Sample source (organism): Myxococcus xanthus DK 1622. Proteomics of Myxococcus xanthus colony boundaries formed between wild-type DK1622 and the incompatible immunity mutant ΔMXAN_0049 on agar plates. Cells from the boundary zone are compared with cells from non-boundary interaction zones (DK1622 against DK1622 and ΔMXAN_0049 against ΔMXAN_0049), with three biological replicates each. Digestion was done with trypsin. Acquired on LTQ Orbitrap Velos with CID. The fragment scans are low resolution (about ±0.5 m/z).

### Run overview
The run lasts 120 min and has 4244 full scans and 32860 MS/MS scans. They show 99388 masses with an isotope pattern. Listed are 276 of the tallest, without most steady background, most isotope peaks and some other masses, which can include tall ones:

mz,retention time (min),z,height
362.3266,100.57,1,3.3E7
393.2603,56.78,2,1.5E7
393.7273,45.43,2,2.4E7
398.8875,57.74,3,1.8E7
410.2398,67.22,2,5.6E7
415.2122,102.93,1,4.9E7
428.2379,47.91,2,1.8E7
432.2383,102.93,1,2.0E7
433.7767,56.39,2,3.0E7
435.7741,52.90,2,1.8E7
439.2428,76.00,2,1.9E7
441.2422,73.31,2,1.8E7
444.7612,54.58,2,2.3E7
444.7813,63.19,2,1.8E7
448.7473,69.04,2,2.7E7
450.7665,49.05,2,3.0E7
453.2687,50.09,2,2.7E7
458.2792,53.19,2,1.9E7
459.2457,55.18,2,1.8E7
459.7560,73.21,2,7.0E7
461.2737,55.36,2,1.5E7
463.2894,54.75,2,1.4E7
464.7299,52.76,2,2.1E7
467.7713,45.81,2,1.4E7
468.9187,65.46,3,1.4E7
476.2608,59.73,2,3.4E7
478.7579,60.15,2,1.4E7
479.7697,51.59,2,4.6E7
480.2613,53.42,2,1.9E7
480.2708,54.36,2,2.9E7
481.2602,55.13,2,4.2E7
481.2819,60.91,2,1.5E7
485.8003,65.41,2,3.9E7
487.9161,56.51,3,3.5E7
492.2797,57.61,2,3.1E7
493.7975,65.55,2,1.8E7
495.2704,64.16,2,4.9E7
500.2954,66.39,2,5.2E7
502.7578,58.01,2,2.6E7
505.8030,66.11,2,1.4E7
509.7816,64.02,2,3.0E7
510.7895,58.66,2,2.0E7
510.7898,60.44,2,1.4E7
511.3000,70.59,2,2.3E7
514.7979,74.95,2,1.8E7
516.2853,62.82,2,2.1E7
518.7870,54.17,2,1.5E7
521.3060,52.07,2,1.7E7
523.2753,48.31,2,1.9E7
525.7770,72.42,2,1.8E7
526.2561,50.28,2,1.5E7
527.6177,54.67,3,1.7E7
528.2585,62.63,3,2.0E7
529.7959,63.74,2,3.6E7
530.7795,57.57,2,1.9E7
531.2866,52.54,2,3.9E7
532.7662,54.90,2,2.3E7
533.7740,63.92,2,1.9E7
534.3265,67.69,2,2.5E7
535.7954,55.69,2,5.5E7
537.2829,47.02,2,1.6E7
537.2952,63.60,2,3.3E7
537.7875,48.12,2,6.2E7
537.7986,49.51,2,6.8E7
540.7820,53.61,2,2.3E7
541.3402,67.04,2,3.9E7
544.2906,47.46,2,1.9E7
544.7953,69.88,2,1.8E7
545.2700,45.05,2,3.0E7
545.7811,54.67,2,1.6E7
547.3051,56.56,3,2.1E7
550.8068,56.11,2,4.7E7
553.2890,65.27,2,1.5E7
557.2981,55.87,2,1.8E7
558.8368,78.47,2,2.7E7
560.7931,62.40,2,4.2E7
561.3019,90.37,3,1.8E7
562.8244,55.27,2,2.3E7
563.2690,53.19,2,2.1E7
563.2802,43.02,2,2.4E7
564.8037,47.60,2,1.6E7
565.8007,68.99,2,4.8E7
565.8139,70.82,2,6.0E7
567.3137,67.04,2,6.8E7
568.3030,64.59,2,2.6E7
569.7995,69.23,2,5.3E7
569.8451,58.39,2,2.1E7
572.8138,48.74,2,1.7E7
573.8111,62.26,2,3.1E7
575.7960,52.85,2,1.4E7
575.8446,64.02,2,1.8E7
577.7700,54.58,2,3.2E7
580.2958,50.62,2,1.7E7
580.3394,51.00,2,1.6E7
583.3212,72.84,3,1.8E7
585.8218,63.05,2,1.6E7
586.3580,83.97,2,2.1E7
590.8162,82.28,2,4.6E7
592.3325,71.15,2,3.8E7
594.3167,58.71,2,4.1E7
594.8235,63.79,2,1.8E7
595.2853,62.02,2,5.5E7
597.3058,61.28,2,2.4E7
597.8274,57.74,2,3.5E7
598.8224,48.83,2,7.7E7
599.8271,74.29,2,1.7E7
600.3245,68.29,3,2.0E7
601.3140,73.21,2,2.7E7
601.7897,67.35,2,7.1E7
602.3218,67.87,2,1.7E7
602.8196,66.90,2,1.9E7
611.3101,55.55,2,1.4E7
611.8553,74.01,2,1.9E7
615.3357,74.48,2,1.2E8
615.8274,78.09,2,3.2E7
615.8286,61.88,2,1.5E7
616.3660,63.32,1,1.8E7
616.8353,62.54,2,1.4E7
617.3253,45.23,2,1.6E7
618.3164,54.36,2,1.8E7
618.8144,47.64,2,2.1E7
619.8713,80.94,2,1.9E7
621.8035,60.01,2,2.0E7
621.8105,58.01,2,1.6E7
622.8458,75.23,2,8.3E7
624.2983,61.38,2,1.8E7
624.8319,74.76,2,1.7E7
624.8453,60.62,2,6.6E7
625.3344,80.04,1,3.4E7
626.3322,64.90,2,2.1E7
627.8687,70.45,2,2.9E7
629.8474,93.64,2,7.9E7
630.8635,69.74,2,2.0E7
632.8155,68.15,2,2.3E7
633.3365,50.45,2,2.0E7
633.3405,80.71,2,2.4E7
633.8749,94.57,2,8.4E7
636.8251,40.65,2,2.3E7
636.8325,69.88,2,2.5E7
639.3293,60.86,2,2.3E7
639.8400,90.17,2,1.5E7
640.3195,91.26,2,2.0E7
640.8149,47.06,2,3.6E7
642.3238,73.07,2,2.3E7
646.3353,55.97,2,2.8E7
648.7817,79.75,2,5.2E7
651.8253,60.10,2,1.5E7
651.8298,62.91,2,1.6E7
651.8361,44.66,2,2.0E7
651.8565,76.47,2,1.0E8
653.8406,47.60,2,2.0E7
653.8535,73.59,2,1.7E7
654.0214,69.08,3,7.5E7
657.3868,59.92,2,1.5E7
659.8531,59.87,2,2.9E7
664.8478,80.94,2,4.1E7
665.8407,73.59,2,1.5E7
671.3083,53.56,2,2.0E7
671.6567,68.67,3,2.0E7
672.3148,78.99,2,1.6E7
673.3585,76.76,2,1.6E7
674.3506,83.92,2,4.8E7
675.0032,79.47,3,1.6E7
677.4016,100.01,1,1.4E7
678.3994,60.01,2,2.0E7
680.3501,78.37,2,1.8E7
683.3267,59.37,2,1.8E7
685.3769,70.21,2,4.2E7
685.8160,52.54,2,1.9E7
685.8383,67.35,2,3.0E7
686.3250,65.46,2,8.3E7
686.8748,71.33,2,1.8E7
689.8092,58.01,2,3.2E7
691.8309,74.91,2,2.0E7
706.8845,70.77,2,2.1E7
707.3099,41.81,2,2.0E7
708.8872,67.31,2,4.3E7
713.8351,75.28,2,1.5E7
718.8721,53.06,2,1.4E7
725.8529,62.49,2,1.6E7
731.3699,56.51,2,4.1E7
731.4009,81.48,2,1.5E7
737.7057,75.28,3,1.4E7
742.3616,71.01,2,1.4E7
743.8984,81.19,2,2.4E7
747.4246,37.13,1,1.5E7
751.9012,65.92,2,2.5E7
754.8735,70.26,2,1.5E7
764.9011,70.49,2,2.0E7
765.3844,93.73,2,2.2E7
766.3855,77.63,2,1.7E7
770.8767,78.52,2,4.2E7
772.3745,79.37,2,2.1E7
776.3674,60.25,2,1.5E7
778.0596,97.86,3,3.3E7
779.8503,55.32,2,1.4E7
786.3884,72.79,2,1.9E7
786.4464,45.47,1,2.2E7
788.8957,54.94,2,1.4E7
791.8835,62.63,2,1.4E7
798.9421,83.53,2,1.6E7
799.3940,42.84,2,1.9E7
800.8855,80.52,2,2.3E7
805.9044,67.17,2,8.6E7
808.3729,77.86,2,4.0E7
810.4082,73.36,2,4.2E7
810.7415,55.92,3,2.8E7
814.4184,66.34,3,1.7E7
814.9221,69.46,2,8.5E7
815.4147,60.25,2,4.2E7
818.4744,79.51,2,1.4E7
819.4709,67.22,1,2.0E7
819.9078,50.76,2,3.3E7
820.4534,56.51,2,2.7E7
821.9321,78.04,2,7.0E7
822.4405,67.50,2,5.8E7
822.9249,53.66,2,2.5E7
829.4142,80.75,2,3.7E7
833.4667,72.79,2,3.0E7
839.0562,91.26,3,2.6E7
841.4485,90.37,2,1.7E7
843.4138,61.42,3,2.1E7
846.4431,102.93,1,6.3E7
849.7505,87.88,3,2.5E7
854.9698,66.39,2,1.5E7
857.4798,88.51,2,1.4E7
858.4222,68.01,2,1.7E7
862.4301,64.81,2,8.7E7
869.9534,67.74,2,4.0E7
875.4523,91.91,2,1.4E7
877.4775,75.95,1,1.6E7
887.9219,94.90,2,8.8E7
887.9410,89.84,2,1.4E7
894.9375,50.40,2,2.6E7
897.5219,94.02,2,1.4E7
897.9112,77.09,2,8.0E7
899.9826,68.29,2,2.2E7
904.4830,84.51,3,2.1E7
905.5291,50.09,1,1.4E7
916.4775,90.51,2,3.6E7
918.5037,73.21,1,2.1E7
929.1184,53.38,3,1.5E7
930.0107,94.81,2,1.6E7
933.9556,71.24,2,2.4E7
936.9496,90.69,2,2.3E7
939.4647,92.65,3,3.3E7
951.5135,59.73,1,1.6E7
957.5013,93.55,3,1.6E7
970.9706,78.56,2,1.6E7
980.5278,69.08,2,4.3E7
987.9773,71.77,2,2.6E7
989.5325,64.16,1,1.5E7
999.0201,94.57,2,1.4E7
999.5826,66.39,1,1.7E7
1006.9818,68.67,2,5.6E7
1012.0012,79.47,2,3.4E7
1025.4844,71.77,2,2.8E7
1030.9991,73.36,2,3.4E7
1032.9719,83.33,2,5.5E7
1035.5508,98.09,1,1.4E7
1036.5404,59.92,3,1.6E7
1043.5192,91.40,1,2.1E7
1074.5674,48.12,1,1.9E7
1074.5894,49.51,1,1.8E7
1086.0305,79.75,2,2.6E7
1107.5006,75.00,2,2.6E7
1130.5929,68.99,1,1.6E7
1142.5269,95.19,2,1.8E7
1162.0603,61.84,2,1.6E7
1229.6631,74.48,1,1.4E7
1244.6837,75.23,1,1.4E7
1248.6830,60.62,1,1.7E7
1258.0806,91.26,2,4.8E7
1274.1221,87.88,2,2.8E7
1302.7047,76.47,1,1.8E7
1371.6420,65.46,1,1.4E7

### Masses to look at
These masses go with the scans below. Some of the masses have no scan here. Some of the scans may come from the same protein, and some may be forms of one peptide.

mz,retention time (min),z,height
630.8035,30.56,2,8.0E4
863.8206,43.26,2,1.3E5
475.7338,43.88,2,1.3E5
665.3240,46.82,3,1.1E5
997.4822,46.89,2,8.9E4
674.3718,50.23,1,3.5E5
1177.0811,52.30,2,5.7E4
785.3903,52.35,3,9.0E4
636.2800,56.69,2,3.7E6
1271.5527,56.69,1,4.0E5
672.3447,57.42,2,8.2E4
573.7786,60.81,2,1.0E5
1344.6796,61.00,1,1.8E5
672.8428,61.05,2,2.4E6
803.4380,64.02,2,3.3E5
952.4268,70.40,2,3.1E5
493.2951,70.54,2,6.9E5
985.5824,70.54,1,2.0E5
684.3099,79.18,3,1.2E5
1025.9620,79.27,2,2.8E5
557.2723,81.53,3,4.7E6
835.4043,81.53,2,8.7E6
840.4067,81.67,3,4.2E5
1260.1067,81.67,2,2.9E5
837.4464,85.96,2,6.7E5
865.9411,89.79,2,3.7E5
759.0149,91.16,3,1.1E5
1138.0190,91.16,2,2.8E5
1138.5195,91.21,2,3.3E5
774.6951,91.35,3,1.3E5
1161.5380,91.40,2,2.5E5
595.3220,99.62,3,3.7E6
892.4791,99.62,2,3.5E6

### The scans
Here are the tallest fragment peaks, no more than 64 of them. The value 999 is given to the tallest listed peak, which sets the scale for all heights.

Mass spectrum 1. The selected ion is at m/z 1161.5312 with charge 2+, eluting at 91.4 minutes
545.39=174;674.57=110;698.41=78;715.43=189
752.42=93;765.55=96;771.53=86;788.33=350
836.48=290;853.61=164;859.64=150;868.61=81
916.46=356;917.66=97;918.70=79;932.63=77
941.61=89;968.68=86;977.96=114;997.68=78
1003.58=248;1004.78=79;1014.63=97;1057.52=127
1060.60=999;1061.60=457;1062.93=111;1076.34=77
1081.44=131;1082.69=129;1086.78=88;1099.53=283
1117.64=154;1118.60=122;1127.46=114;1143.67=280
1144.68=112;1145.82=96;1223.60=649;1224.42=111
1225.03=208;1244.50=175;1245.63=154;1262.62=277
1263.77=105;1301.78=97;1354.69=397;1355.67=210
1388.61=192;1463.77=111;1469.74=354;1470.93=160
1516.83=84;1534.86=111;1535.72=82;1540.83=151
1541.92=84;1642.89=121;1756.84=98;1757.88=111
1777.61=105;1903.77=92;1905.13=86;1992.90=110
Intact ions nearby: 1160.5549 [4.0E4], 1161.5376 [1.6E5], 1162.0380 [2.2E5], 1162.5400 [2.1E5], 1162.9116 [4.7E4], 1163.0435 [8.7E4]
Putative IDs:
1. GITFFDTADMYGSGANETLVGR, 99%
Peak identities: 1060.60 -> y11 | 1223.60 -> y12 | 1061.60 -> y11 iso1 | 1354.69 -> y13 | 916.46 -> y9 | 1469.74 -> y14 | 788.33 -> y7 | 836.48 -> b8-NH3 | 1099.53 -> b10 | 1262.62 -> b11 | 1003.58 -> y10 | 1355.67 -> y13 iso1 | 1388.61 -> b13-H2O | 1244.50 -> b11-H2O | 545.39 -> y5 | 853.61 -> b8 | 1470.93 -> y14 iso1 | 1245.63 -> b11-H2O iso1 | 1540.83 -> y15 | 859.64 -> y8 | 1081.44 -> b10-H2O | 1534.86 -> b15 | 1463.77 -> b14 | 1757.88 -> y17 iso1 | 1224.42 -> y12 iso1 | 674.57 -> y6 | 1263.77 -> b11 iso1 | 1756.84 -> y17 | 917.66 -> y9 iso1 | 1903.77 -> y18 | 1541.92 -> y15 iso1 | 1535.72 -> b15 iso1 | 1004.78 -> y10 iso1 | 1076.34 -> y20(2+)

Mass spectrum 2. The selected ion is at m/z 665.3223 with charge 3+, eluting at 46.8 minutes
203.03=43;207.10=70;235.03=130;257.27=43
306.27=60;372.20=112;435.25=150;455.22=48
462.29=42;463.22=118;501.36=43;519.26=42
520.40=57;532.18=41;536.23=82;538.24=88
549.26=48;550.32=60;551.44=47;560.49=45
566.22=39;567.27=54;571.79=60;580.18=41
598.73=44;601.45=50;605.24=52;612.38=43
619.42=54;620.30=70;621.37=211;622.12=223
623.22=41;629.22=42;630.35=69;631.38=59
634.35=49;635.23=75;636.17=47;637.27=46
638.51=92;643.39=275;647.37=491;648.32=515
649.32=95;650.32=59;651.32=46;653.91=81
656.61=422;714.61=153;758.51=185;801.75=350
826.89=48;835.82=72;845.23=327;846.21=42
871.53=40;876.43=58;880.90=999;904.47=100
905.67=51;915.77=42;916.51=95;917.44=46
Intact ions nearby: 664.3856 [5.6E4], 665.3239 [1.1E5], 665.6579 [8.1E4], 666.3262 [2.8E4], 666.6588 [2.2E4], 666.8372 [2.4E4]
Putative IDs:
1. YAASSSADVRPQLQEESR, 99%
Peak identities: 880.90 -> y16(2+) | 648.32 -> y5 | 801.75 -> y14(2+) | 845.23 -> y15(2+) | 621.37 -> y10(2+) | 714.61 -> y12(2+) | 235.03 -> b2 | 649.32 -> y5 iso1 | 638.51 -> b7 | 620.30 -> b7-H2O | 207.10 -> a2 | 630.35 -> y5-H2O | 306.27 -> b3 | 571.79 -> y9(2+) | 520.40 -> y4 | 567.27 -> b6 | 549.26 -> b6-H2O

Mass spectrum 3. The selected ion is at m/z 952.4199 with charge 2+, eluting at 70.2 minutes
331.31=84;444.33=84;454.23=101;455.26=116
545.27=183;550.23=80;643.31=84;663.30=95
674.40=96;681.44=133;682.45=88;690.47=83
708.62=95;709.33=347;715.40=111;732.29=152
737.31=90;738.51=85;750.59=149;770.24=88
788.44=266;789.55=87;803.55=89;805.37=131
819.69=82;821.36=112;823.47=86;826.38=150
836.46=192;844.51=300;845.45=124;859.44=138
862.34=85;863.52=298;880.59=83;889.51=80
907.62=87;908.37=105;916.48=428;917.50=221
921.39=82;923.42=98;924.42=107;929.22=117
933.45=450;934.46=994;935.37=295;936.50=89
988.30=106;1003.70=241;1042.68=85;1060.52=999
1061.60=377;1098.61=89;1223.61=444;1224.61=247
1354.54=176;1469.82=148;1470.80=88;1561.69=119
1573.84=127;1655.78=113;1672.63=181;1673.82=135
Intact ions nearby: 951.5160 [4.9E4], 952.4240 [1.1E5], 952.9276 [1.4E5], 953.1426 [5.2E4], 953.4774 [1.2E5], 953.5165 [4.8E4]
Relative to scan 1, this peptide measures about 418.22 Da lighter. The peaks in common include that scan's y7, y8, y9, y10, y11, y12, y13 and y14. Moved by the same mass: scan 1's b10 to 681.44 (b6 here), b11 to 844.51 (b7 here).
Putative IDs:
1. FDTADMYGSGANETLVGR, 99%
Peak identities: 1060.52 -> y11 | 1223.61 -> y12 | 916.48 -> y9 | 1061.60 -> y11 iso1 | 844.51 -> b7 | 788.44 -> y7 | 1224.61 -> y12 iso1 | 1003.70 -> y10 | 917.50 -> y9 iso1 | 545.27 -> y5 | 1672.63 -> b16 | 1354.54 -> y13 | 826.38 -> b7-H2O | 1469.82 -> y14 | 859.44 -> y8 | 1673.82 -> b16 iso1 | 681.44 -> b6 | 1573.84 -> b15 | 845.45 -> b7 iso1 | 1655.78 -> b16-NH3 | 821.36 -> y16(2+) | 988.30 -> b9 | 674.40 -> y6 | 663.30 -> b6-H2O | 1470.80 -> y14 iso1 | 789.55 -> y7 iso1 | 331.31 -> y3 | 444.33 -> y4 | 550.23 -> b5

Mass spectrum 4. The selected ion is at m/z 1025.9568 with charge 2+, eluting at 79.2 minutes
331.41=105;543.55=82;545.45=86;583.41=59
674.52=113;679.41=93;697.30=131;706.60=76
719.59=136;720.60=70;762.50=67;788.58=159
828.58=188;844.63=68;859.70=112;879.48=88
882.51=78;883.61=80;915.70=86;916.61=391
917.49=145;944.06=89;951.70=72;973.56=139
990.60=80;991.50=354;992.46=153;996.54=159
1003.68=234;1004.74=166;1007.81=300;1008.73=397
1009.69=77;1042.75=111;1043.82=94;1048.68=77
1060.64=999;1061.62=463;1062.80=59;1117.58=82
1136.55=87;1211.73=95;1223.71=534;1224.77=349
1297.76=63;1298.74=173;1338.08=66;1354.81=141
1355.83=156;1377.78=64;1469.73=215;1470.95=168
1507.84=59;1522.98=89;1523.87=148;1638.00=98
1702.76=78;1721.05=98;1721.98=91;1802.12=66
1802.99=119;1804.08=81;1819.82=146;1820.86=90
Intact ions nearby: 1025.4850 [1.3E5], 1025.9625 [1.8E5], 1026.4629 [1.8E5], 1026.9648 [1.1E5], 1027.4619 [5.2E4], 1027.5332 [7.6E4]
Against scan 3, this peptide measures about 147.07 Da heavier. Recurring here: that scan's y7, y8, y9, y10, y11, y12, y13 and y14. Shifted by that mass: scan 3's b5 to 697.30 (b6 here), b6 to 828.58 (b7 here), b7 to 991.50 (b8 here), b16 to 1819.82 (b17 here).
Putative IDs:
1. FFDTADMYGSGANETLVGR, 99%
Peak identities: 1060.64 -> y11 | 1223.71 -> y12 | 1061.62 -> y11 iso1 | 916.61 -> y9 | 991.50 -> b8 | 1224.77 -> y12 iso1 | 1003.68 -> y10 | 1469.73 -> y14 | 828.58 -> b7 | 1004.74 -> y10 iso1 | 788.58 -> y7 | 992.46 -> b8 iso1 | 1523.87 -> y15-NH3 | 1819.82 -> b17 | 917.49 -> y9 iso1 | 1354.81 -> y13 | 973.56 -> b8-H2O | 697.30 -> b6 | 674.52 -> y6 | 859.70 -> y8 | 331.41 -> y3 | 679.41 -> b6-H2O | 1820.86 -> b17 iso1 | 545.45 -> y5 | 1117.58 -> b10-H2O | 1702.76 -> b16-H2O | 1048.68 -> b9 | 1377.78 -> b13

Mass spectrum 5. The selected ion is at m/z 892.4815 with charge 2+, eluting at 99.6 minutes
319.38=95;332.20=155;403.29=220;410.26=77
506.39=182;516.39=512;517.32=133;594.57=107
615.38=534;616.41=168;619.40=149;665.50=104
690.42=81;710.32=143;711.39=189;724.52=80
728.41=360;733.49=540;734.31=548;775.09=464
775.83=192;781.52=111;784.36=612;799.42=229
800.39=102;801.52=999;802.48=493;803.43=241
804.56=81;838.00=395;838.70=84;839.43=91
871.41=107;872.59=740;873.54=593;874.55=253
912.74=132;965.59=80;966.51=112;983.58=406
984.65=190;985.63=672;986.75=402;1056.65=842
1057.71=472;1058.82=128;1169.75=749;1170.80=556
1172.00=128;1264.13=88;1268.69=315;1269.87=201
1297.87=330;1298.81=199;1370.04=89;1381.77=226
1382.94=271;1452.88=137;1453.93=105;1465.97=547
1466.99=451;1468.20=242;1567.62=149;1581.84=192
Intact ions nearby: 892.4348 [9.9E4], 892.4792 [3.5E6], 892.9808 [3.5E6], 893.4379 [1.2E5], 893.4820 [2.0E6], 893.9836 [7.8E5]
Putative IDs:
1. GC[+57.0215]TPAQLALAWVLAQGK, 99%
Peak identities: 801.52 -> y7 | 1056.65 -> y10 | 1169.75 -> y11 | 872.59 -> y8 | 985.63 -> y9 | 784.36 -> y15(2+) | 1170.80 -> y11 iso1 | 1465.97 -> y14 | 733.49 -> y14(2+) | 615.38 -> y6 or b6 | 516.39 -> y5 | 802.48 -> y7 iso1 | 1057.71 -> y10 iso1 | 1466.99 -> y14 iso1 | 983.58 -> b10 | 986.75 -> y9 iso1 | 728.41 -> b7 | 1297.87 -> y12 | 1268.69 -> b12 | 799.42 -> b8 | 1381.77 -> b13 | 403.29 -> y4 | 1269.87 -> b12 iso1 | 1298.81 -> y12 iso1 | 984.65 -> b10 iso1 | 711.39 -> b7-NH3 | 332.20 -> y3 | 710.32 -> b7-H2O | 1452.88 -> b14 | 517.32 -> y5 iso1 | 966.51 -> b10-NH3 | 781.52 -> b8-H2O | 1453.93 -> b14 iso1 | 800.39 -> b8 iso1 | 965.59 -> b10-H2O

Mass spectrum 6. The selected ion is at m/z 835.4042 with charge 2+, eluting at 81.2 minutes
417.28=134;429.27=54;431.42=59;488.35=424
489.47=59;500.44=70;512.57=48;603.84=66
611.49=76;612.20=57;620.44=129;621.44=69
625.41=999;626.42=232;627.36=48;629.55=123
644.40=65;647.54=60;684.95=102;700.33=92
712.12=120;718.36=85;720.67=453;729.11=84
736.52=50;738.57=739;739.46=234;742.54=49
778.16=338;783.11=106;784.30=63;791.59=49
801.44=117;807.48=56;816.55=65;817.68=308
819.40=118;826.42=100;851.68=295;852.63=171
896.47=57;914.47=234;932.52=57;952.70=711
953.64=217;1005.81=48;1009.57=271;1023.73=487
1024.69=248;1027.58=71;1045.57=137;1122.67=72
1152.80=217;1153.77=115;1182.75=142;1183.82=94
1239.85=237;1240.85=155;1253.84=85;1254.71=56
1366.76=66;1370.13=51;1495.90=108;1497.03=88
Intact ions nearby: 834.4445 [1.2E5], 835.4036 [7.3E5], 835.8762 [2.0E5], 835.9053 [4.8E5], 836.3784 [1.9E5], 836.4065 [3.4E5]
Putative IDs:
1. DDAESEATLLHALER, 99%
Peak identities: 625.41 -> y5 | 738.57 -> y6 | 952.70 -> y8 | 1023.73 -> y9 | 720.67 -> y13(2+) | 488.35 -> y4 | 778.16 -> y14(2+) | 851.68 -> y7 | 1024.69 -> y9 iso1 | 1239.85 -> y11 | 914.47 -> b9-H2O | 739.46 -> y6 iso1 | 626.42 -> y5 iso1 | 1152.80 -> y10 | 953.64 -> y8 iso1 | 852.63 -> y7 iso1 | 1240.85 -> y11 iso1 | 1182.75 -> b11 | 1045.57 -> b10 | 417.28 -> y3 | 620.44 -> y11(2+) | 819.40 -> b8 | 801.44 -> b8-H2O | 1153.77 -> y10 iso1 | 1495.90 -> b14 | 684.95 -> y12(2+) | 826.42 -> precursor-H2O(2+) | 1183.82 -> b11 iso1 | 700.33 -> b7-H2O | 1497.03 -> b14 iso1 | 718.36 -> b7 | 1253.84 -> b12 | 611.49 -> y11-H2O(2+) | 1027.58 -> b10-H2O | 500.44 -> b5-H2O | 1366.76 -> b13 | 647.54 -> b6 | 489.47 -> y4 iso1 | 431.42 -> b4 | 932.52 -> b9 | 1254.71 -> b12 iso1 | 1005.81 -> y9-H2O | 512.57 -> y9(2+)

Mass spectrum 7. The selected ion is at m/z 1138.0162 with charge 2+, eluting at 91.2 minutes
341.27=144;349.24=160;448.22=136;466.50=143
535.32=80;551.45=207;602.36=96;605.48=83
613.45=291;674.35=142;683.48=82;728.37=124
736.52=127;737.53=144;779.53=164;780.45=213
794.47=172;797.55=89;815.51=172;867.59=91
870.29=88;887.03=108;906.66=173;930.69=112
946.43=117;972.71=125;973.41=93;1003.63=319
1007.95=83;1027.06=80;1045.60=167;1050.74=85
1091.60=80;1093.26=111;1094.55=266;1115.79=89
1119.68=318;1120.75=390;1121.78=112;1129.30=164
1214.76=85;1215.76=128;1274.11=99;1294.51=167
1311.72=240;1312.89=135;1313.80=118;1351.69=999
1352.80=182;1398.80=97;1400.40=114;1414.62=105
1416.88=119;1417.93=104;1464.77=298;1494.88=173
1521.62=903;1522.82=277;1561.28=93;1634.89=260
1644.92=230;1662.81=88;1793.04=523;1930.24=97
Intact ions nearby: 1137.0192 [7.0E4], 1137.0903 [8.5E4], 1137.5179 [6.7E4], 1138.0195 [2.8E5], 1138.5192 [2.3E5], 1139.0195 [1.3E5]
Putative IDs:
1. QGPTVSALGLGC[+57.0215]MGMSDFYAGR, 99%
Peak identities: 1351.69 -> y12 | 1521.62 -> y14 | 1793.04 -> y17 | 1003.63 -> y9 | 1464.77 -> y13 | 613.45 -> y5 | 1634.89 -> y15 | 1311.72 -> b14-H2O | 1644.92 -> b17-H2O | 1352.80 -> y12 iso1 | 906.66 -> b10-H2O | 794.47 -> b9-NH3 | 815.51 -> y7 | 1294.51 -> y11 | 1045.60 -> y20(2+) | 1129.30 -> precursor-H2O(2+) | 737.53 -> b8-NH3 | 466.50 -> y4 or b5-NH3 | 1312.89 -> b14-H2O iso1 | 736.52 -> b8-H2O | 728.37 -> y6 | 946.43 -> y8 or y18(2+) | 797.55 -> y7-H2O | 1662.81 -> b17

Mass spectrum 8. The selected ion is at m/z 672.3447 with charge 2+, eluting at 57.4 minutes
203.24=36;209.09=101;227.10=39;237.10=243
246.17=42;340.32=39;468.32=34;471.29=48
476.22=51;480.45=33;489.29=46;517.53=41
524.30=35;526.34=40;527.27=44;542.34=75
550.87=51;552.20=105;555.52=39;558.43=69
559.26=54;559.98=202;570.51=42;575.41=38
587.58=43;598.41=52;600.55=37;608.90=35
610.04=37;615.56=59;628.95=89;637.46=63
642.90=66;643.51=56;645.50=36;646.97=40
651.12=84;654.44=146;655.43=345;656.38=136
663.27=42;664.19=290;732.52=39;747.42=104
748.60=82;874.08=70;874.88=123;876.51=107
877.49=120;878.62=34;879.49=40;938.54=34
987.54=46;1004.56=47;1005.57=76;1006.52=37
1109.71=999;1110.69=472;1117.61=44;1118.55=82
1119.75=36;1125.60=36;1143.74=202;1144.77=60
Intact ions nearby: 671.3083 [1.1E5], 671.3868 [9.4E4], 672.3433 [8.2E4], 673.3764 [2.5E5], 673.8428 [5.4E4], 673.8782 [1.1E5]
Putative IDs:
1. ILLQEGDVDDAR, 99%
Peak identities: 654.44 -> b6 | 876.51 -> y8 | 747.42 -> y7 | 209.09 -> b2-H2O | 637.46 -> b6-NH3 | 476.22 -> y4 | 1004.56 -> y9 | 987.54 -> y9-NH3 | 1117.61 -> y10 | 246.17 -> y2 | 227.10 -> b2 | 340.32 -> b3 | 575.41 -> y5 | 468.32 -> b4

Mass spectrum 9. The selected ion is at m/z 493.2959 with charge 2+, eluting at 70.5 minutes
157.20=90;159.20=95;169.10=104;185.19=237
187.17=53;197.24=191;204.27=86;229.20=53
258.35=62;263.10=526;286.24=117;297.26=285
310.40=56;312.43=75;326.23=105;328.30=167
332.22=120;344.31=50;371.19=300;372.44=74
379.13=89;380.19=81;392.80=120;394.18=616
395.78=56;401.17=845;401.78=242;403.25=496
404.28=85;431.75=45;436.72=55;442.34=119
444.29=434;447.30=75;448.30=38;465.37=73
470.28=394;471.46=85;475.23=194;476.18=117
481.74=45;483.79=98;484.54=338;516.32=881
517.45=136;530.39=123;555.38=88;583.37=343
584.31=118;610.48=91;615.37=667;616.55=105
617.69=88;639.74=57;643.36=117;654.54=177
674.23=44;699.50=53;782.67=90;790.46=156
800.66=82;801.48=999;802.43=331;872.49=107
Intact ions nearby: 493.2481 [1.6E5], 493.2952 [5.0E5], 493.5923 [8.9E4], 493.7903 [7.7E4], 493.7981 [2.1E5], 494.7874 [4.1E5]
Against scan 5, the neutral mass is about 798.37 Da lighter. Recurring here: scan 5's y3, y4, y5, y7 and y8. Shifted by that mass: that scan's b10 to 185.19 (b2 here), b12 to 470.28 (b4 here), b13 to 583.37 (b5 here), b14 to 654.54 (b6 here).
Putative IDs:
1. LAWVLAQGK, 99%
Peak identities: 801.48 -> y7 | 516.32 -> y5 | 401.17 -> y7(2+) | 615.37 -> y6 | 403.25 -> y4 | 470.28 -> b4 | 583.37 -> b5 | 484.54 -> precursor-H2O(2+) | 802.43 -> y7 iso1 | 371.19 -> b3 | 185.19 -> b2 | 654.54 -> b6 | 517.45 -> y5 iso1 | 332.22 -> y3 | 442.34 -> a4 | 584.31 -> b5 iso1 | 872.49 -> y8 | 616.55 -> y6 iso1 | 159.20 -> immonium W | 157.20 -> a2 | 555.38 -> a5 | 204.27 -> y2 | 404.28 -> y4 iso1 | 471.46 -> b4 iso1 | 436.72 -> y8(2+) | 187.17 -> y2-NH3

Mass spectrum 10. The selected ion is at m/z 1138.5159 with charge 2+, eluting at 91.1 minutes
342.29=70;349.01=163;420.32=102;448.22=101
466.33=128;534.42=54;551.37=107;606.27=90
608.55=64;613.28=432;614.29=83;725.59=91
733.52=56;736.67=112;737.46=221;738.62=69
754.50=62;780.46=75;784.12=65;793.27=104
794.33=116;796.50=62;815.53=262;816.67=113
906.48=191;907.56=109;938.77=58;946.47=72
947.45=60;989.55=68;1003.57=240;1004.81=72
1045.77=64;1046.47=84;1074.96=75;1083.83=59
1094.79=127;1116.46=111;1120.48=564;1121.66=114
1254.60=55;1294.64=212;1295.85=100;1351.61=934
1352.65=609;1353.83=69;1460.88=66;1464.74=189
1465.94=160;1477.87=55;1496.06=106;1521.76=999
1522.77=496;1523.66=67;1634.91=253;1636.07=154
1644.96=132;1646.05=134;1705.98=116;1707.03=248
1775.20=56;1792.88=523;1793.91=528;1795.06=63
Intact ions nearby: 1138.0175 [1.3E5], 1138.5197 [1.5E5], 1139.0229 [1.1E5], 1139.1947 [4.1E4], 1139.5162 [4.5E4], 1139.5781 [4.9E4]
Putative IDs:
1. QGPTVSALGLGC[+57.0215]MGMSDFYAGR picked at isotope +1, 90%
Peak identities: 1521.76 -> y14 | 1351.61 -> y12 | 1352.65 -> y12 iso1 | 1793.91 -> y17 iso1 | 1792.88 -> y17 | 1522.77 -> y14 iso1 | 613.28 -> y5 | 815.53 -> y7 | 1634.91 -> y15 | 1003.57 -> y9 | 737.46 -> b8-NH3 | 1294.64 -> y11 | 906.48 -> b10-H2O | 1464.74 -> y13 | 1636.07 -> y15 iso1 | 1646.05 -> b17-H2O iso1 | 1644.96 -> b17-H2O | 466.33 -> y4 or b5-NH3 | 1705.98 -> y16 | 816.67 -> y7 iso1 | 614.29 -> y5 iso1 | 946.47 -> y8 | 738.62 -> b8-NH3 iso1 | 1460.88 -> b15 | 1045.77 -> y20(2+) | 754.50 -> b8 | 1254.60 -> b13-H2O

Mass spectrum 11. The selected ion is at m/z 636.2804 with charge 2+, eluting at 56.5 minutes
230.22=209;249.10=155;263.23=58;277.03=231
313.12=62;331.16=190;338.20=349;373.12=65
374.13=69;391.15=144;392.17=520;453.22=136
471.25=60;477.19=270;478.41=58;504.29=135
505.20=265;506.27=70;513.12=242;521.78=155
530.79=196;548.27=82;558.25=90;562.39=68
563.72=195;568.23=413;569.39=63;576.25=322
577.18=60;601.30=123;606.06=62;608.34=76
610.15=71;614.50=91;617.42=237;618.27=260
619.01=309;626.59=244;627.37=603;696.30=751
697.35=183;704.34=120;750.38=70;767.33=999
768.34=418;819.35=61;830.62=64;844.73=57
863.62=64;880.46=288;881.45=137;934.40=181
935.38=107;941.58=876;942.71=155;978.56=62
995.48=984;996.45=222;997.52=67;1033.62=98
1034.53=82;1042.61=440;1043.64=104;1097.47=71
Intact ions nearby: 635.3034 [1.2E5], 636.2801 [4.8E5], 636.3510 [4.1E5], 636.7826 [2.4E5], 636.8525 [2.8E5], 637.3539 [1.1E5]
Putative IDs:
1. FEDLAQDDYR, 99%
Peak identities: 767.33 -> y6 | 995.48 -> y8 | 696.30 -> y5 | 627.37 -> precursor-H2O(2+) | 392.17 -> b3 | 768.34 -> y6 iso1 | 568.23 -> y4 | 338.20 -> y2 | 576.25 -> b5 | 880.46 -> y7 | 477.19 -> a4 | 505.20 -> b4 | 277.03 -> b2 | 996.45 -> y8 iso1 | 697.35 -> y5 iso1 | 934.40 -> b8 | 249.10 -> a2 | 881.45 -> y7 iso1 | 453.22 -> y3 | 704.34 -> b6 | 935.38 -> b8 iso1 | 558.25 -> b5-H2O | 548.27 -> a5 | 1097.47 -> b9 | 506.27 -> b4 iso1 | 750.38 -> y6-NH3 | 374.13 -> b3-H2O | 569.39 -> y4 iso1 | 978.56 -> y8-NH3 | 819.35 -> b7 | 577.18 -> b5 iso1

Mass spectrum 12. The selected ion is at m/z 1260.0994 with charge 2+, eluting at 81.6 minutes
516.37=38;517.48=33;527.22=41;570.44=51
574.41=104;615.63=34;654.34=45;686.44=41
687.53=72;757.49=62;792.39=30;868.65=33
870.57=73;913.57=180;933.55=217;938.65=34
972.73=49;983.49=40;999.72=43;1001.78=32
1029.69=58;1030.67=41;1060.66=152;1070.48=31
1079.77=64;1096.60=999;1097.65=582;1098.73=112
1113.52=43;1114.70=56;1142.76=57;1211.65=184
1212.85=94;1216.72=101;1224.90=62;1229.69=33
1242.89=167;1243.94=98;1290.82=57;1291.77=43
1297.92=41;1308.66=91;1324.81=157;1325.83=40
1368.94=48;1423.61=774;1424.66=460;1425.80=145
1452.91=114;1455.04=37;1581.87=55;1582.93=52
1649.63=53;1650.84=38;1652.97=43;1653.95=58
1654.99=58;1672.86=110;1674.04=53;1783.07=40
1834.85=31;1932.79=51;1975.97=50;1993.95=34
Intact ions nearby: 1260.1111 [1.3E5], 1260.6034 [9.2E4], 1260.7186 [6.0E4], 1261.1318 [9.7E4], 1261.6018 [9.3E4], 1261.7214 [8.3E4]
Putative IDs:
1. AMQEYDEAEKLDPELAAVNLNR, 99%
Peak identities: 1096.60 -> y10 | 1423.61 -> b12 | 1097.65 -> y10 iso1 | 1424.66 -> b12 iso1 | 1211.65 -> y11 | 1324.81 -> y12 | 1452.91 -> y13 | 1212.85 -> y11 iso1 | 1308.66 -> b11 | 870.57 -> y8 | 757.49 -> y7 | 1581.87 -> y14 | 1649.63 -> b14 | 1582.93 -> y14 iso1 | 1975.97 -> a18 | 999.72 -> y9 | 1652.97 -> y15 | 686.44 -> y6 | 1325.83 -> y12 iso1 | 516.37 -> y4

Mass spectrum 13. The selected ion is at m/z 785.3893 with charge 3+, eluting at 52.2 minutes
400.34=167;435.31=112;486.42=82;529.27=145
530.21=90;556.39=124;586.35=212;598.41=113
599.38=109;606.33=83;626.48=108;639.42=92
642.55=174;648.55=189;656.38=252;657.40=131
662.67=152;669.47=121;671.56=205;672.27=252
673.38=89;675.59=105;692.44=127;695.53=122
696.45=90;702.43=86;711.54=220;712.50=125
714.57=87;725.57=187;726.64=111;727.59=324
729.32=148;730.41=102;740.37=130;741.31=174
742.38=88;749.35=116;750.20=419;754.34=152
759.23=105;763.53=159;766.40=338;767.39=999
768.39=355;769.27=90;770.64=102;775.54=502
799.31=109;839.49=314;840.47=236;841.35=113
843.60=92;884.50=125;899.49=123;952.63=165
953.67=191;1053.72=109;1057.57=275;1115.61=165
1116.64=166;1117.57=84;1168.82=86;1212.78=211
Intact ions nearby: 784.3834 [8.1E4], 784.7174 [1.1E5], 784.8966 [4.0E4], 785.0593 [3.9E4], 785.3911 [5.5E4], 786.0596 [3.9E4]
Putative IDs:
1. MVQAGVSPQAAGQAPGSGPVADTTR picked at isotope +1, 85%
Peak identities: 1057.57 -> y11 | 586.35 -> b6 | 884.50 -> y19(2+) | 759.23 -> y7

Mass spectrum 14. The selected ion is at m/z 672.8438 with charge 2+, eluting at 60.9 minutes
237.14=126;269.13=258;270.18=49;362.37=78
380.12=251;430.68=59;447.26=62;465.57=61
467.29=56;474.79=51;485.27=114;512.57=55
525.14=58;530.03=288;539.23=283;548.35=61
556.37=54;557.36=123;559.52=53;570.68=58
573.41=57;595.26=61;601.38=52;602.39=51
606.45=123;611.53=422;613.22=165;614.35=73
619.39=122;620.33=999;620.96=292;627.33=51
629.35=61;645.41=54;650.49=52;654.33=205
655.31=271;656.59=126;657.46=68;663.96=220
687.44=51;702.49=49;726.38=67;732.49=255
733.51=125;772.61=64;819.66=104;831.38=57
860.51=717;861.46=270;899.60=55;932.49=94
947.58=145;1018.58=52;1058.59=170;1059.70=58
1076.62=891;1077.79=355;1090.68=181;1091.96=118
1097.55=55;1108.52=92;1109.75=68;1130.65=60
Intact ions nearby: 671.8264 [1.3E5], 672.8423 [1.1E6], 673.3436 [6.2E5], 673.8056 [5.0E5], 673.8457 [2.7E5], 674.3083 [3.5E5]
Putative IDs:
1. VHPITALQSEYS, 99%
Peak identities: 620.33 -> b11(2+) | 1076.62 -> b10 | 860.51 -> b8 | 611.53 -> b11-H2O(2+) | 1077.79 -> b10 iso1 | 861.46 -> b8 iso1 | 269.13 -> y2 | 732.49 -> b7 | 380.12 -> y3-H2O | 663.96 -> precursor-H2O(2+) | 1058.59 -> b10-H2O | 613.22 -> y5 | 947.58 -> b9 | 237.14 -> b2 | 733.51 -> b7 iso1 | 619.39 -> b6 | 485.27 -> y4 | 1108.52 -> y10 | 614.35 -> y5 iso1 | 726.38 -> y6 | 447.26 -> b4 | 548.35 -> b5 | 595.26 -> y5-H2O | 467.29 -> y4-H2O | 601.38 -> b6-H2O

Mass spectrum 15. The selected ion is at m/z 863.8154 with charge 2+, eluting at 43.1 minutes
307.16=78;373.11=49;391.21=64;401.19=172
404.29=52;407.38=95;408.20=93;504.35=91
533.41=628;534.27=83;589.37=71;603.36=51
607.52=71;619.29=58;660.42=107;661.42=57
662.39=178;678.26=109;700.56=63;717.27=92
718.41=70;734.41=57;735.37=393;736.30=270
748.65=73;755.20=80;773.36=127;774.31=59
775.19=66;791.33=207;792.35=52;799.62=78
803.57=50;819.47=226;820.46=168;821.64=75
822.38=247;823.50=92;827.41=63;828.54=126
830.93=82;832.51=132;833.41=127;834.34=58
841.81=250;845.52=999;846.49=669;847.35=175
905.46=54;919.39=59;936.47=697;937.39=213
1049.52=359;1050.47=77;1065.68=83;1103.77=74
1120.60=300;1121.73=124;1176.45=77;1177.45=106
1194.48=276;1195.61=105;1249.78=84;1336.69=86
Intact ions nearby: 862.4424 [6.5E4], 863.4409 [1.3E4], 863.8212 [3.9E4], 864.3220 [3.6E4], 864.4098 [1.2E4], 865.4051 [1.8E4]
Putative IDs:
1. C[+57.0215]DDSEALNC[+57.0215]EPEC[+57.0215]K, 99%
Peak identities: 936.47 -> y7 | 533.41 -> y4 | 1049.52 -> y8 | 1120.60 -> y9 | 1194.48 -> b10 | 822.38 -> y6 | 937.39 -> y7 iso1 | 791.33 -> b7 | 662.39 -> y5 | 773.36 -> b7-H2O | 1121.73 -> y9 iso1 | 678.26 -> b6 | 1177.45 -> b10-NH3 | 1195.61 -> b10 iso1 | 823.50 -> y6 iso1 | 1336.69 -> y11 | 534.27 -> y4 iso1 | 307.16 -> y2 | 1050.47 -> y8 iso1 | 1176.45 -> b10-H2O | 589.37 -> b5-H2O | 391.21 -> b3 | 919.39 -> y7-NH3 | 774.31 -> b7-H2O iso1 | 905.46 -> b8 | 792.35 -> b7 iso1 | 373.11 -> b3-H2O

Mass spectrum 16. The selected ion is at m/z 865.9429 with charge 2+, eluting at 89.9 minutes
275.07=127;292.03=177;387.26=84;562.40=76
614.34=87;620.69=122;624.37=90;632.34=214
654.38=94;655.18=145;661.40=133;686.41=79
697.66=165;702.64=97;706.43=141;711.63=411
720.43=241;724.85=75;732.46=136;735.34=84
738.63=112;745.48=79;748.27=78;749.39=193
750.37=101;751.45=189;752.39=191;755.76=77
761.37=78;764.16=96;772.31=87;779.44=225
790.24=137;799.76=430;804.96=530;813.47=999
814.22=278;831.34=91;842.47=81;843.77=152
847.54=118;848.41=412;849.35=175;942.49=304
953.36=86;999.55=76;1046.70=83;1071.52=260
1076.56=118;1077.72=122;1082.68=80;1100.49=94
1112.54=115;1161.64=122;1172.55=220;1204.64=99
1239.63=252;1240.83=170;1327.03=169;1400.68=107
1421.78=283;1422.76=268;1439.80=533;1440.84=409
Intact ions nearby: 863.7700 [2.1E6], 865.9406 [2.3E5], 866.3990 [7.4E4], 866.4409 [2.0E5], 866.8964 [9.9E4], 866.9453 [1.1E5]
Relative to scan 14, this peptide measures about 386.20 Da heavier. The peaks in common include scan 14's b7 and b10. Moved by the same mass, divided by the ion's charge: that scan's b11(2+) to 813.47 (b14(2+) here), y2 to 655.18 (y5 here), y5 to 999.55 (y8 here), y6 to 1112.54 (y9 here).
Putative IDs:
1. VHPITALQSEYSLWS, 99%
Peak identities: 813.47 -> b14(2+) | 1439.80 -> b13 | 1440.84 -> b13 iso1 | 1421.78 -> b13-H2O | 1239.63 -> b11 | 292.03 -> y2 | 655.18 -> y5 | 732.46 -> b7 | 1076.56 -> b10 | 1112.54 -> y9 | 387.26 -> y3-H2O | 842.47 -> b8-H2O | 999.55 -> y8

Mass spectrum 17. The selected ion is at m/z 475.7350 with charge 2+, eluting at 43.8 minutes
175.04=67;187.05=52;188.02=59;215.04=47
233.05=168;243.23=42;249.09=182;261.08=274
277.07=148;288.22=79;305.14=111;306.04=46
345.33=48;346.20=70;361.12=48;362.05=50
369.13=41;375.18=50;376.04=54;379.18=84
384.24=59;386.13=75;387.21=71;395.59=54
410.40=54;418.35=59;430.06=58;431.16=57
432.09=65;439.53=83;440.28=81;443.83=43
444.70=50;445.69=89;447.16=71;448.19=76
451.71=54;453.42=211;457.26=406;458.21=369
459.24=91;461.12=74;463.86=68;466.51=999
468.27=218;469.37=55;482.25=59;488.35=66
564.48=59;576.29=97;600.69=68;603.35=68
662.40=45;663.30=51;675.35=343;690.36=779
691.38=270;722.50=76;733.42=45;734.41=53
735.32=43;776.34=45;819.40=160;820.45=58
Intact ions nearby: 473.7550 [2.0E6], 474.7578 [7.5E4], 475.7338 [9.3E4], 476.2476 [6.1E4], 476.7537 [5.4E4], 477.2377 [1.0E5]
Putative IDs:
1. MESDTVLR, 99%
Peak identities: 466.51 -> precursor-H2O(2+) | 690.36 -> y6 | 261.08 -> b2 | 691.38 -> y6 iso1 | 233.05 -> a2 | 819.40 -> y7 | 288.22 -> y2 | 603.35 -> y5 | 175.04 -> y1 | 488.35 -> y4 | 820.45 -> y7 iso1 | 663.30 -> b6 | 776.34 -> b7

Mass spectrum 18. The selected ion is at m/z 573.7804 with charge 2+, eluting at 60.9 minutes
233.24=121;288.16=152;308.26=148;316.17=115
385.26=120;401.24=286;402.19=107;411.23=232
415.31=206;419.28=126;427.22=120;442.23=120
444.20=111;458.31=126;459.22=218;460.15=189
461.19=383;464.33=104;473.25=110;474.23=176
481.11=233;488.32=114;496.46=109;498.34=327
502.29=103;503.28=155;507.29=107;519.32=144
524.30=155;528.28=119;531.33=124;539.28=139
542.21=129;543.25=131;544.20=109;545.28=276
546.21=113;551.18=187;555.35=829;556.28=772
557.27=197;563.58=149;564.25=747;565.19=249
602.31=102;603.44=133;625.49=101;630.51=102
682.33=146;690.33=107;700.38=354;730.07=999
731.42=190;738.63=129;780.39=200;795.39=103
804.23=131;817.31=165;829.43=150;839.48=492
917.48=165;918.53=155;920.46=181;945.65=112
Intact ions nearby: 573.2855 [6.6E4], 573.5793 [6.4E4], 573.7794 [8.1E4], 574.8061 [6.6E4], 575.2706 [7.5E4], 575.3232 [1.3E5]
Putative IDs: no peptide assigned

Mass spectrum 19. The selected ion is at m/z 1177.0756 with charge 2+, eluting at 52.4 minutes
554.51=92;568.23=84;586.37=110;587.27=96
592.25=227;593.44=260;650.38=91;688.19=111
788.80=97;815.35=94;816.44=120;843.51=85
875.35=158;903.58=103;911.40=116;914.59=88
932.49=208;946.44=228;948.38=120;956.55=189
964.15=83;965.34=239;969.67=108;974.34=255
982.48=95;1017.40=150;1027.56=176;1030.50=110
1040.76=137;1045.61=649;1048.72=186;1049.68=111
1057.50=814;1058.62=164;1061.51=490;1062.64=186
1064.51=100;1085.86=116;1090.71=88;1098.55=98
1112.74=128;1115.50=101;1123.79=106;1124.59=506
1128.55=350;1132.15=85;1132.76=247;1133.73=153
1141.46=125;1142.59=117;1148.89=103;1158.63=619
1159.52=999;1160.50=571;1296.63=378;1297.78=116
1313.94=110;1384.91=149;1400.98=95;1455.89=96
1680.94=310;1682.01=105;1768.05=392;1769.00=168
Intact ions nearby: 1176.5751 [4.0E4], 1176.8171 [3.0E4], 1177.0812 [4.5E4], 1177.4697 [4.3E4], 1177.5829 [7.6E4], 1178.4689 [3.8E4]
Putative IDs:
1. MVQAGVSPQAAGQAPGSGPVADTTR, 90%
Peak identities: 1057.50 -> y11 | 1768.05 -> y19 | 1296.63 -> b14 | 1128.55 -> y12 | 1680.94 -> y18 | 1769.00 -> y19 iso1 | 1058.62 -> y11 iso1 | 816.44 -> y8 | 1297.78 -> b14 iso1 | 586.37 -> b6 | 1682.01 -> y18 iso1 | 903.58 -> y9 | 568.23 -> b6-H2O

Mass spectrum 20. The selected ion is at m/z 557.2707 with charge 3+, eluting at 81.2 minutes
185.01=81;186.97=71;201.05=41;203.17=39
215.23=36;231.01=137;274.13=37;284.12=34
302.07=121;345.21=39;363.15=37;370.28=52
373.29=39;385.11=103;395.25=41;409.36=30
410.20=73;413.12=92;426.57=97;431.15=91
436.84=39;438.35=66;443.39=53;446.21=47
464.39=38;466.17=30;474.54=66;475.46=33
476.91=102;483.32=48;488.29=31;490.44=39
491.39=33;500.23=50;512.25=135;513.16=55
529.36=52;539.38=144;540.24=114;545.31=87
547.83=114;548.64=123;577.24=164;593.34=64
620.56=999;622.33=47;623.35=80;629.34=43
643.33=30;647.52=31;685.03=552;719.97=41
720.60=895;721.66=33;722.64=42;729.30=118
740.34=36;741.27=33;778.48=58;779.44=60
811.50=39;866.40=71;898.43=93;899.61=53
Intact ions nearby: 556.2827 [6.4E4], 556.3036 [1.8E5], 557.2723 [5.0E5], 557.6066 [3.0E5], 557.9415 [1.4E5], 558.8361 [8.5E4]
The same neutral mass as scan 6, in a different charge state and at about the same time. The peaks in common include scan 6's b4, y4, y9(2+), y11(2+), y12(2+) and y13(2+).
Putative IDs:
1. DDAESEATLLHALER, 99%
Peak identities: 620.56 -> y11(2+) | 720.60 -> y13(2+) | 685.03 -> y12(2+) | 577.24 -> y10(2+) | 231.01 -> b2 | 512.25 -> y9(2+) | 302.07 -> b3 | 385.11 -> y10(3+) | 476.91 -> y8(2+) | 426.57 -> y7(2+) | 413.12 -> b4-H2O | 431.15 -> b4 | 274.13 -> a3 | 488.29 -> y4

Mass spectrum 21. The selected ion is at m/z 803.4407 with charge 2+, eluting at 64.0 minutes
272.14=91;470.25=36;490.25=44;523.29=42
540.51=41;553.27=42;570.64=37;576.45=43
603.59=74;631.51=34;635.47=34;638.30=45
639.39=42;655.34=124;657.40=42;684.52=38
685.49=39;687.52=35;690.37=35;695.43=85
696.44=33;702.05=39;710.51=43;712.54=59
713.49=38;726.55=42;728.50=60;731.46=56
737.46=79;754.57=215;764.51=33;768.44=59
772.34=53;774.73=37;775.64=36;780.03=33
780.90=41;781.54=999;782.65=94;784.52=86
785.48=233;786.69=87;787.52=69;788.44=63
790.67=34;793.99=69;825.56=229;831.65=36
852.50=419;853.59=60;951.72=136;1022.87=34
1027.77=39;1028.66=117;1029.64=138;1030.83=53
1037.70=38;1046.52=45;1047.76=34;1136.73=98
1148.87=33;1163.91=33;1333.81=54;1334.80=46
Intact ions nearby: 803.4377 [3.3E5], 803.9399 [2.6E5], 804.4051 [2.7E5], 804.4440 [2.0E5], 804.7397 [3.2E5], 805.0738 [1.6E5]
Putative IDs:
1. DVAAINAVAPPGVAAGGR, 90%
Peak identities: 781.54 -> y9 | 852.50 -> y10 | 825.56 -> b9 | 754.57 -> b8 | 951.72 -> y11 | 655.34 -> b7 | 1136.73 -> y13 | 782.65 -> y9 iso1 | 272.14 -> y3-NH3 | 737.46 -> b8-NH3 | 853.59 -> y10 iso1 | 638.30 -> b7-NH3 | 726.55 -> a8 | 684.52 -> y8 | 470.25 -> b5 | 764.51 -> y9-NH3

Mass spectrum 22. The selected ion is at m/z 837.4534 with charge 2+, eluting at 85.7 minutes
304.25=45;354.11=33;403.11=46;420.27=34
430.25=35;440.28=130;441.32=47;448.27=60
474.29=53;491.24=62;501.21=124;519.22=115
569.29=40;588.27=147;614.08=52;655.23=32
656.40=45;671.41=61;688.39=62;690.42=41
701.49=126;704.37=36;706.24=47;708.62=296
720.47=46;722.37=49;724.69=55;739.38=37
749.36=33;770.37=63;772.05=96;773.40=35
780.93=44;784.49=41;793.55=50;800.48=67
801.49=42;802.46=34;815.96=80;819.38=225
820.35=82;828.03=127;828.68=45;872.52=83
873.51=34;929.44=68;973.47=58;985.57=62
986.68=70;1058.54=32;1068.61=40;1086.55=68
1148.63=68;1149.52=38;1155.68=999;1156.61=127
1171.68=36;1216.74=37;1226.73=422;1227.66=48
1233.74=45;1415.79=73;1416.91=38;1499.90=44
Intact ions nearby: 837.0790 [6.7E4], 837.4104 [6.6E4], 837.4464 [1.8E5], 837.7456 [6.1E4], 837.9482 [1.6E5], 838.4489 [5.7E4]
Putative IDs:
1. FSGGVAPEEVISQVVR, 90%
Peak identities: 1155.68 -> y10 | 1226.73 -> y11 | 588.27 -> y5 or a7 | 1156.61 -> y10 iso1 | 701.49 -> y6 | 501.21 -> y4 or b6-H2O | 519.22 -> b6 | 1086.55 -> b11 | 929.44 -> y8 | 800.48 -> y7 | 491.24 -> a6 | 448.27 -> b5 | 973.47 -> b10 | 1227.66 -> y11 iso1 | 720.47 -> y14(2+) | 1499.90 -> b15 | 801.49 -> y7 iso1 | 1068.61 -> b11-H2O | 430.25 -> b5-H2O | 420.27 -> a5

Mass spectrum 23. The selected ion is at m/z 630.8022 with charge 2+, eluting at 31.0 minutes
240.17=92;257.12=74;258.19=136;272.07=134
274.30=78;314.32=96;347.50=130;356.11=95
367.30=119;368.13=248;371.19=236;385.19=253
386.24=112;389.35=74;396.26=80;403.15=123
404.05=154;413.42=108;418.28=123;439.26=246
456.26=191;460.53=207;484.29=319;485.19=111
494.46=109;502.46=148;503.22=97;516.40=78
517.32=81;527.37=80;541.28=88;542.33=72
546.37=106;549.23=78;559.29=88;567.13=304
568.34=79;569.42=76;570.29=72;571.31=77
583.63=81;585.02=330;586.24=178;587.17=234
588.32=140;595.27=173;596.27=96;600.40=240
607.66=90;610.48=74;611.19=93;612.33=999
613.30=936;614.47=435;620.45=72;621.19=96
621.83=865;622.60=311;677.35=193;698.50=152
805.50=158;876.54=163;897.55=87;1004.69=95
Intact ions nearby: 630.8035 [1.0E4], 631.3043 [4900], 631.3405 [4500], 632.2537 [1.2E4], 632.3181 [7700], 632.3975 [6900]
Putative IDs:
1. QQQAQMQAAEK, 99%
Peak identities: 621.83 -> precursor-H2O(2+) | 567.13 -> y10(2+) | 385.19 -> b3 | 368.13 -> b3-NH3 | 439.26 -> b4-NH3 | 677.35 -> y6 | 456.26 -> b4 | 876.54 -> y8 | 805.50 -> y7 | 258.19 -> y2-H2O | 418.28 -> y4 | 367.30 -> b3-H2O | 546.37 -> y5 | 240.17 -> b2-NH3 | 257.12 -> b2

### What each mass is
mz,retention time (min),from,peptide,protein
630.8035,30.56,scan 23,QQQAQMQAAEK,aglT
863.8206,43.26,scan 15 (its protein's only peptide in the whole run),C[+57.0215]DDSEALNC[+57.0215]EPEC[+57.0215]K,Lipoprotein (Q1D0Q2) (rests on one peptide)
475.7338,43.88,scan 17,MESDTVLR,"ABC transporter, ATP-binding protein (Q1D7G4)"
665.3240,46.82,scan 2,YAASSSADVRPQLQEESR,Tetratricopeptide repeat protein (Q1D935)
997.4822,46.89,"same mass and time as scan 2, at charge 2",YAASSSADVRPQLQEESR,Tetratricopeptide repeat protein (Q1D935)
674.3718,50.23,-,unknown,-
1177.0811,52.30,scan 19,MVQAGVSPQAAGQAPGSGPVADTTR,Tetratricopeptide repeat protein (Q1D935)
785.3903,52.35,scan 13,MVQAGVSPQAAGQAPGSGPVADTTR picked at isotope +1,Tetratricopeptide repeat protein (Q1D935)
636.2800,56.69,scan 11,FEDLAQDDYR,"Oxidoreductase, aldo/keto reductase family (Q1DFJ0)"
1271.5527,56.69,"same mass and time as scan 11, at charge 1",FEDLAQDDYR,"Oxidoreductase, aldo/keto reductase family (Q1DFJ0)"
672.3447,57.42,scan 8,ILLQEGDVDDAR,aglT
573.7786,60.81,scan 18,unknown,-
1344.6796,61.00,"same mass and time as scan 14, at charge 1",VHPITALQSEYS,"Oxidoreductase, aldo/keto reductase family (Q1DFJ0)"
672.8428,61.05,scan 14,VHPITALQSEYS,"Oxidoreductase, aldo/keto reductase family (Q1DFJ0)"
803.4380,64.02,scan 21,DVAAINAVAPPGVAAGGR,"Oxidoreductase, aldo/keto reductase family (Q1DFJ0)"
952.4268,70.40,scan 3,FDTADMYGSGANETLVGR,"Oxidoreductase, aldo/keto reductase family (Q1DFJ0)"
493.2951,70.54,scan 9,LAWVLAQGK,"Oxidoreductase, aldo/keto reductase family (Q1DFJ0)"
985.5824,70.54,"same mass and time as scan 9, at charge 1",LAWVLAQGK,"Oxidoreductase, aldo/keto reductase family (Q1DFJ0)"
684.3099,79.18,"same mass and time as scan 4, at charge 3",FFDTADMYGSGANETLVGR,"Oxidoreductase, aldo/keto reductase family (Q1DFJ0)"
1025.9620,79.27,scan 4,FFDTADMYGSGANETLVGR,"Oxidoreductase, aldo/keto reductase family (Q1DFJ0)"
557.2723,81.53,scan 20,DDAESEATLLHALER,"Oxidoreductase, aldo/keto reductase family (Q1DFJ0)"
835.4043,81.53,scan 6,DDAESEATLLHALER,"Oxidoreductase, aldo/keto reductase family (Q1DFJ0)"
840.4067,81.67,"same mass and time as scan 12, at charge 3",AMQEYDEAEKLDPELAAVNLNR,aglT
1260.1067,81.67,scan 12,AMQEYDEAEKLDPELAAVNLNR,aglT
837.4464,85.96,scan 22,FSGGVAPEEVISQVVR,"ABC transporter, ATP-binding protein (Q1D7G4)"
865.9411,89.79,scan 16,VHPITALQSEYSLWS,"Oxidoreductase, aldo/keto reductase family (Q1DFJ0)"
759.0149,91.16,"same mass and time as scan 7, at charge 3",QGPTVSALGLGC[+57.0215]MGMSDFYAGR,"Oxidoreductase, aldo/keto reductase family (Q1DFJ0)"
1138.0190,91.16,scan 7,QGPTVSALGLGC[+57.0215]MGMSDFYAGR,"Oxidoreductase, aldo/keto reductase family (Q1DFJ0)"
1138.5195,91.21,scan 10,QGPTVSALGLGC[+57.0215]MGMSDFYAGR picked at isotope +1,"Oxidoreductase, aldo/keto reductase family (Q1DFJ0)"
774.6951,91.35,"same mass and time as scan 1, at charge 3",GITFFDTADMYGSGANETLVGR,"Oxidoreductase, aldo/keto reductase family (Q1DFJ0)"
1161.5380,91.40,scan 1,GITFFDTADMYGSGANETLVGR,"Oxidoreductase, aldo/keto reductase family (Q1DFJ0)"
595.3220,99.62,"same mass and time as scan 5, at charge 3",GC[+57.0215]TPAQLALAWVLAQGK,"Oxidoreductase, aldo/keto reductase family (Q1DFJ0)"
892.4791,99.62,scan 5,GC[+57.0215]TPAQLALAWVLAQGK,"Oxidoreductase, aldo/keto reductase family (Q1DFJ0)"

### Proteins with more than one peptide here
- Scans 1, 3, 4, 5, 6, 7, 9, 10, 11, 14, 16, 20 and 21: 11 peptides of Oxidoreductase, aldo/keto reductase family (MXAN_0303, Q1DFJ0). These scans cover residues 9-67, 168-182, 218-227, 256-272 and 301-318 of its 336 residues.
- Scans 2, 13 and 19: 2 peptides of Tetratricopeptide repeat protein (MXAN_2619, Q1D935). These scans cover residues 313-337 and 434-451 of its 458 residues.
- Scans 8, 12 and 23: 3 peptides of Adventurous gliding motility protein AglT (aglT, Q1D2U6). These scans cover residues 239-250, 317-338 and 408-418 of its 478 residues.
- Scans 17 and 22: 2 peptides of ABC transporter, ATP-binding protein (MXAN_3208, Q1D7G4). These scans cover residues 251-258 and 261-276 of its 302 residues.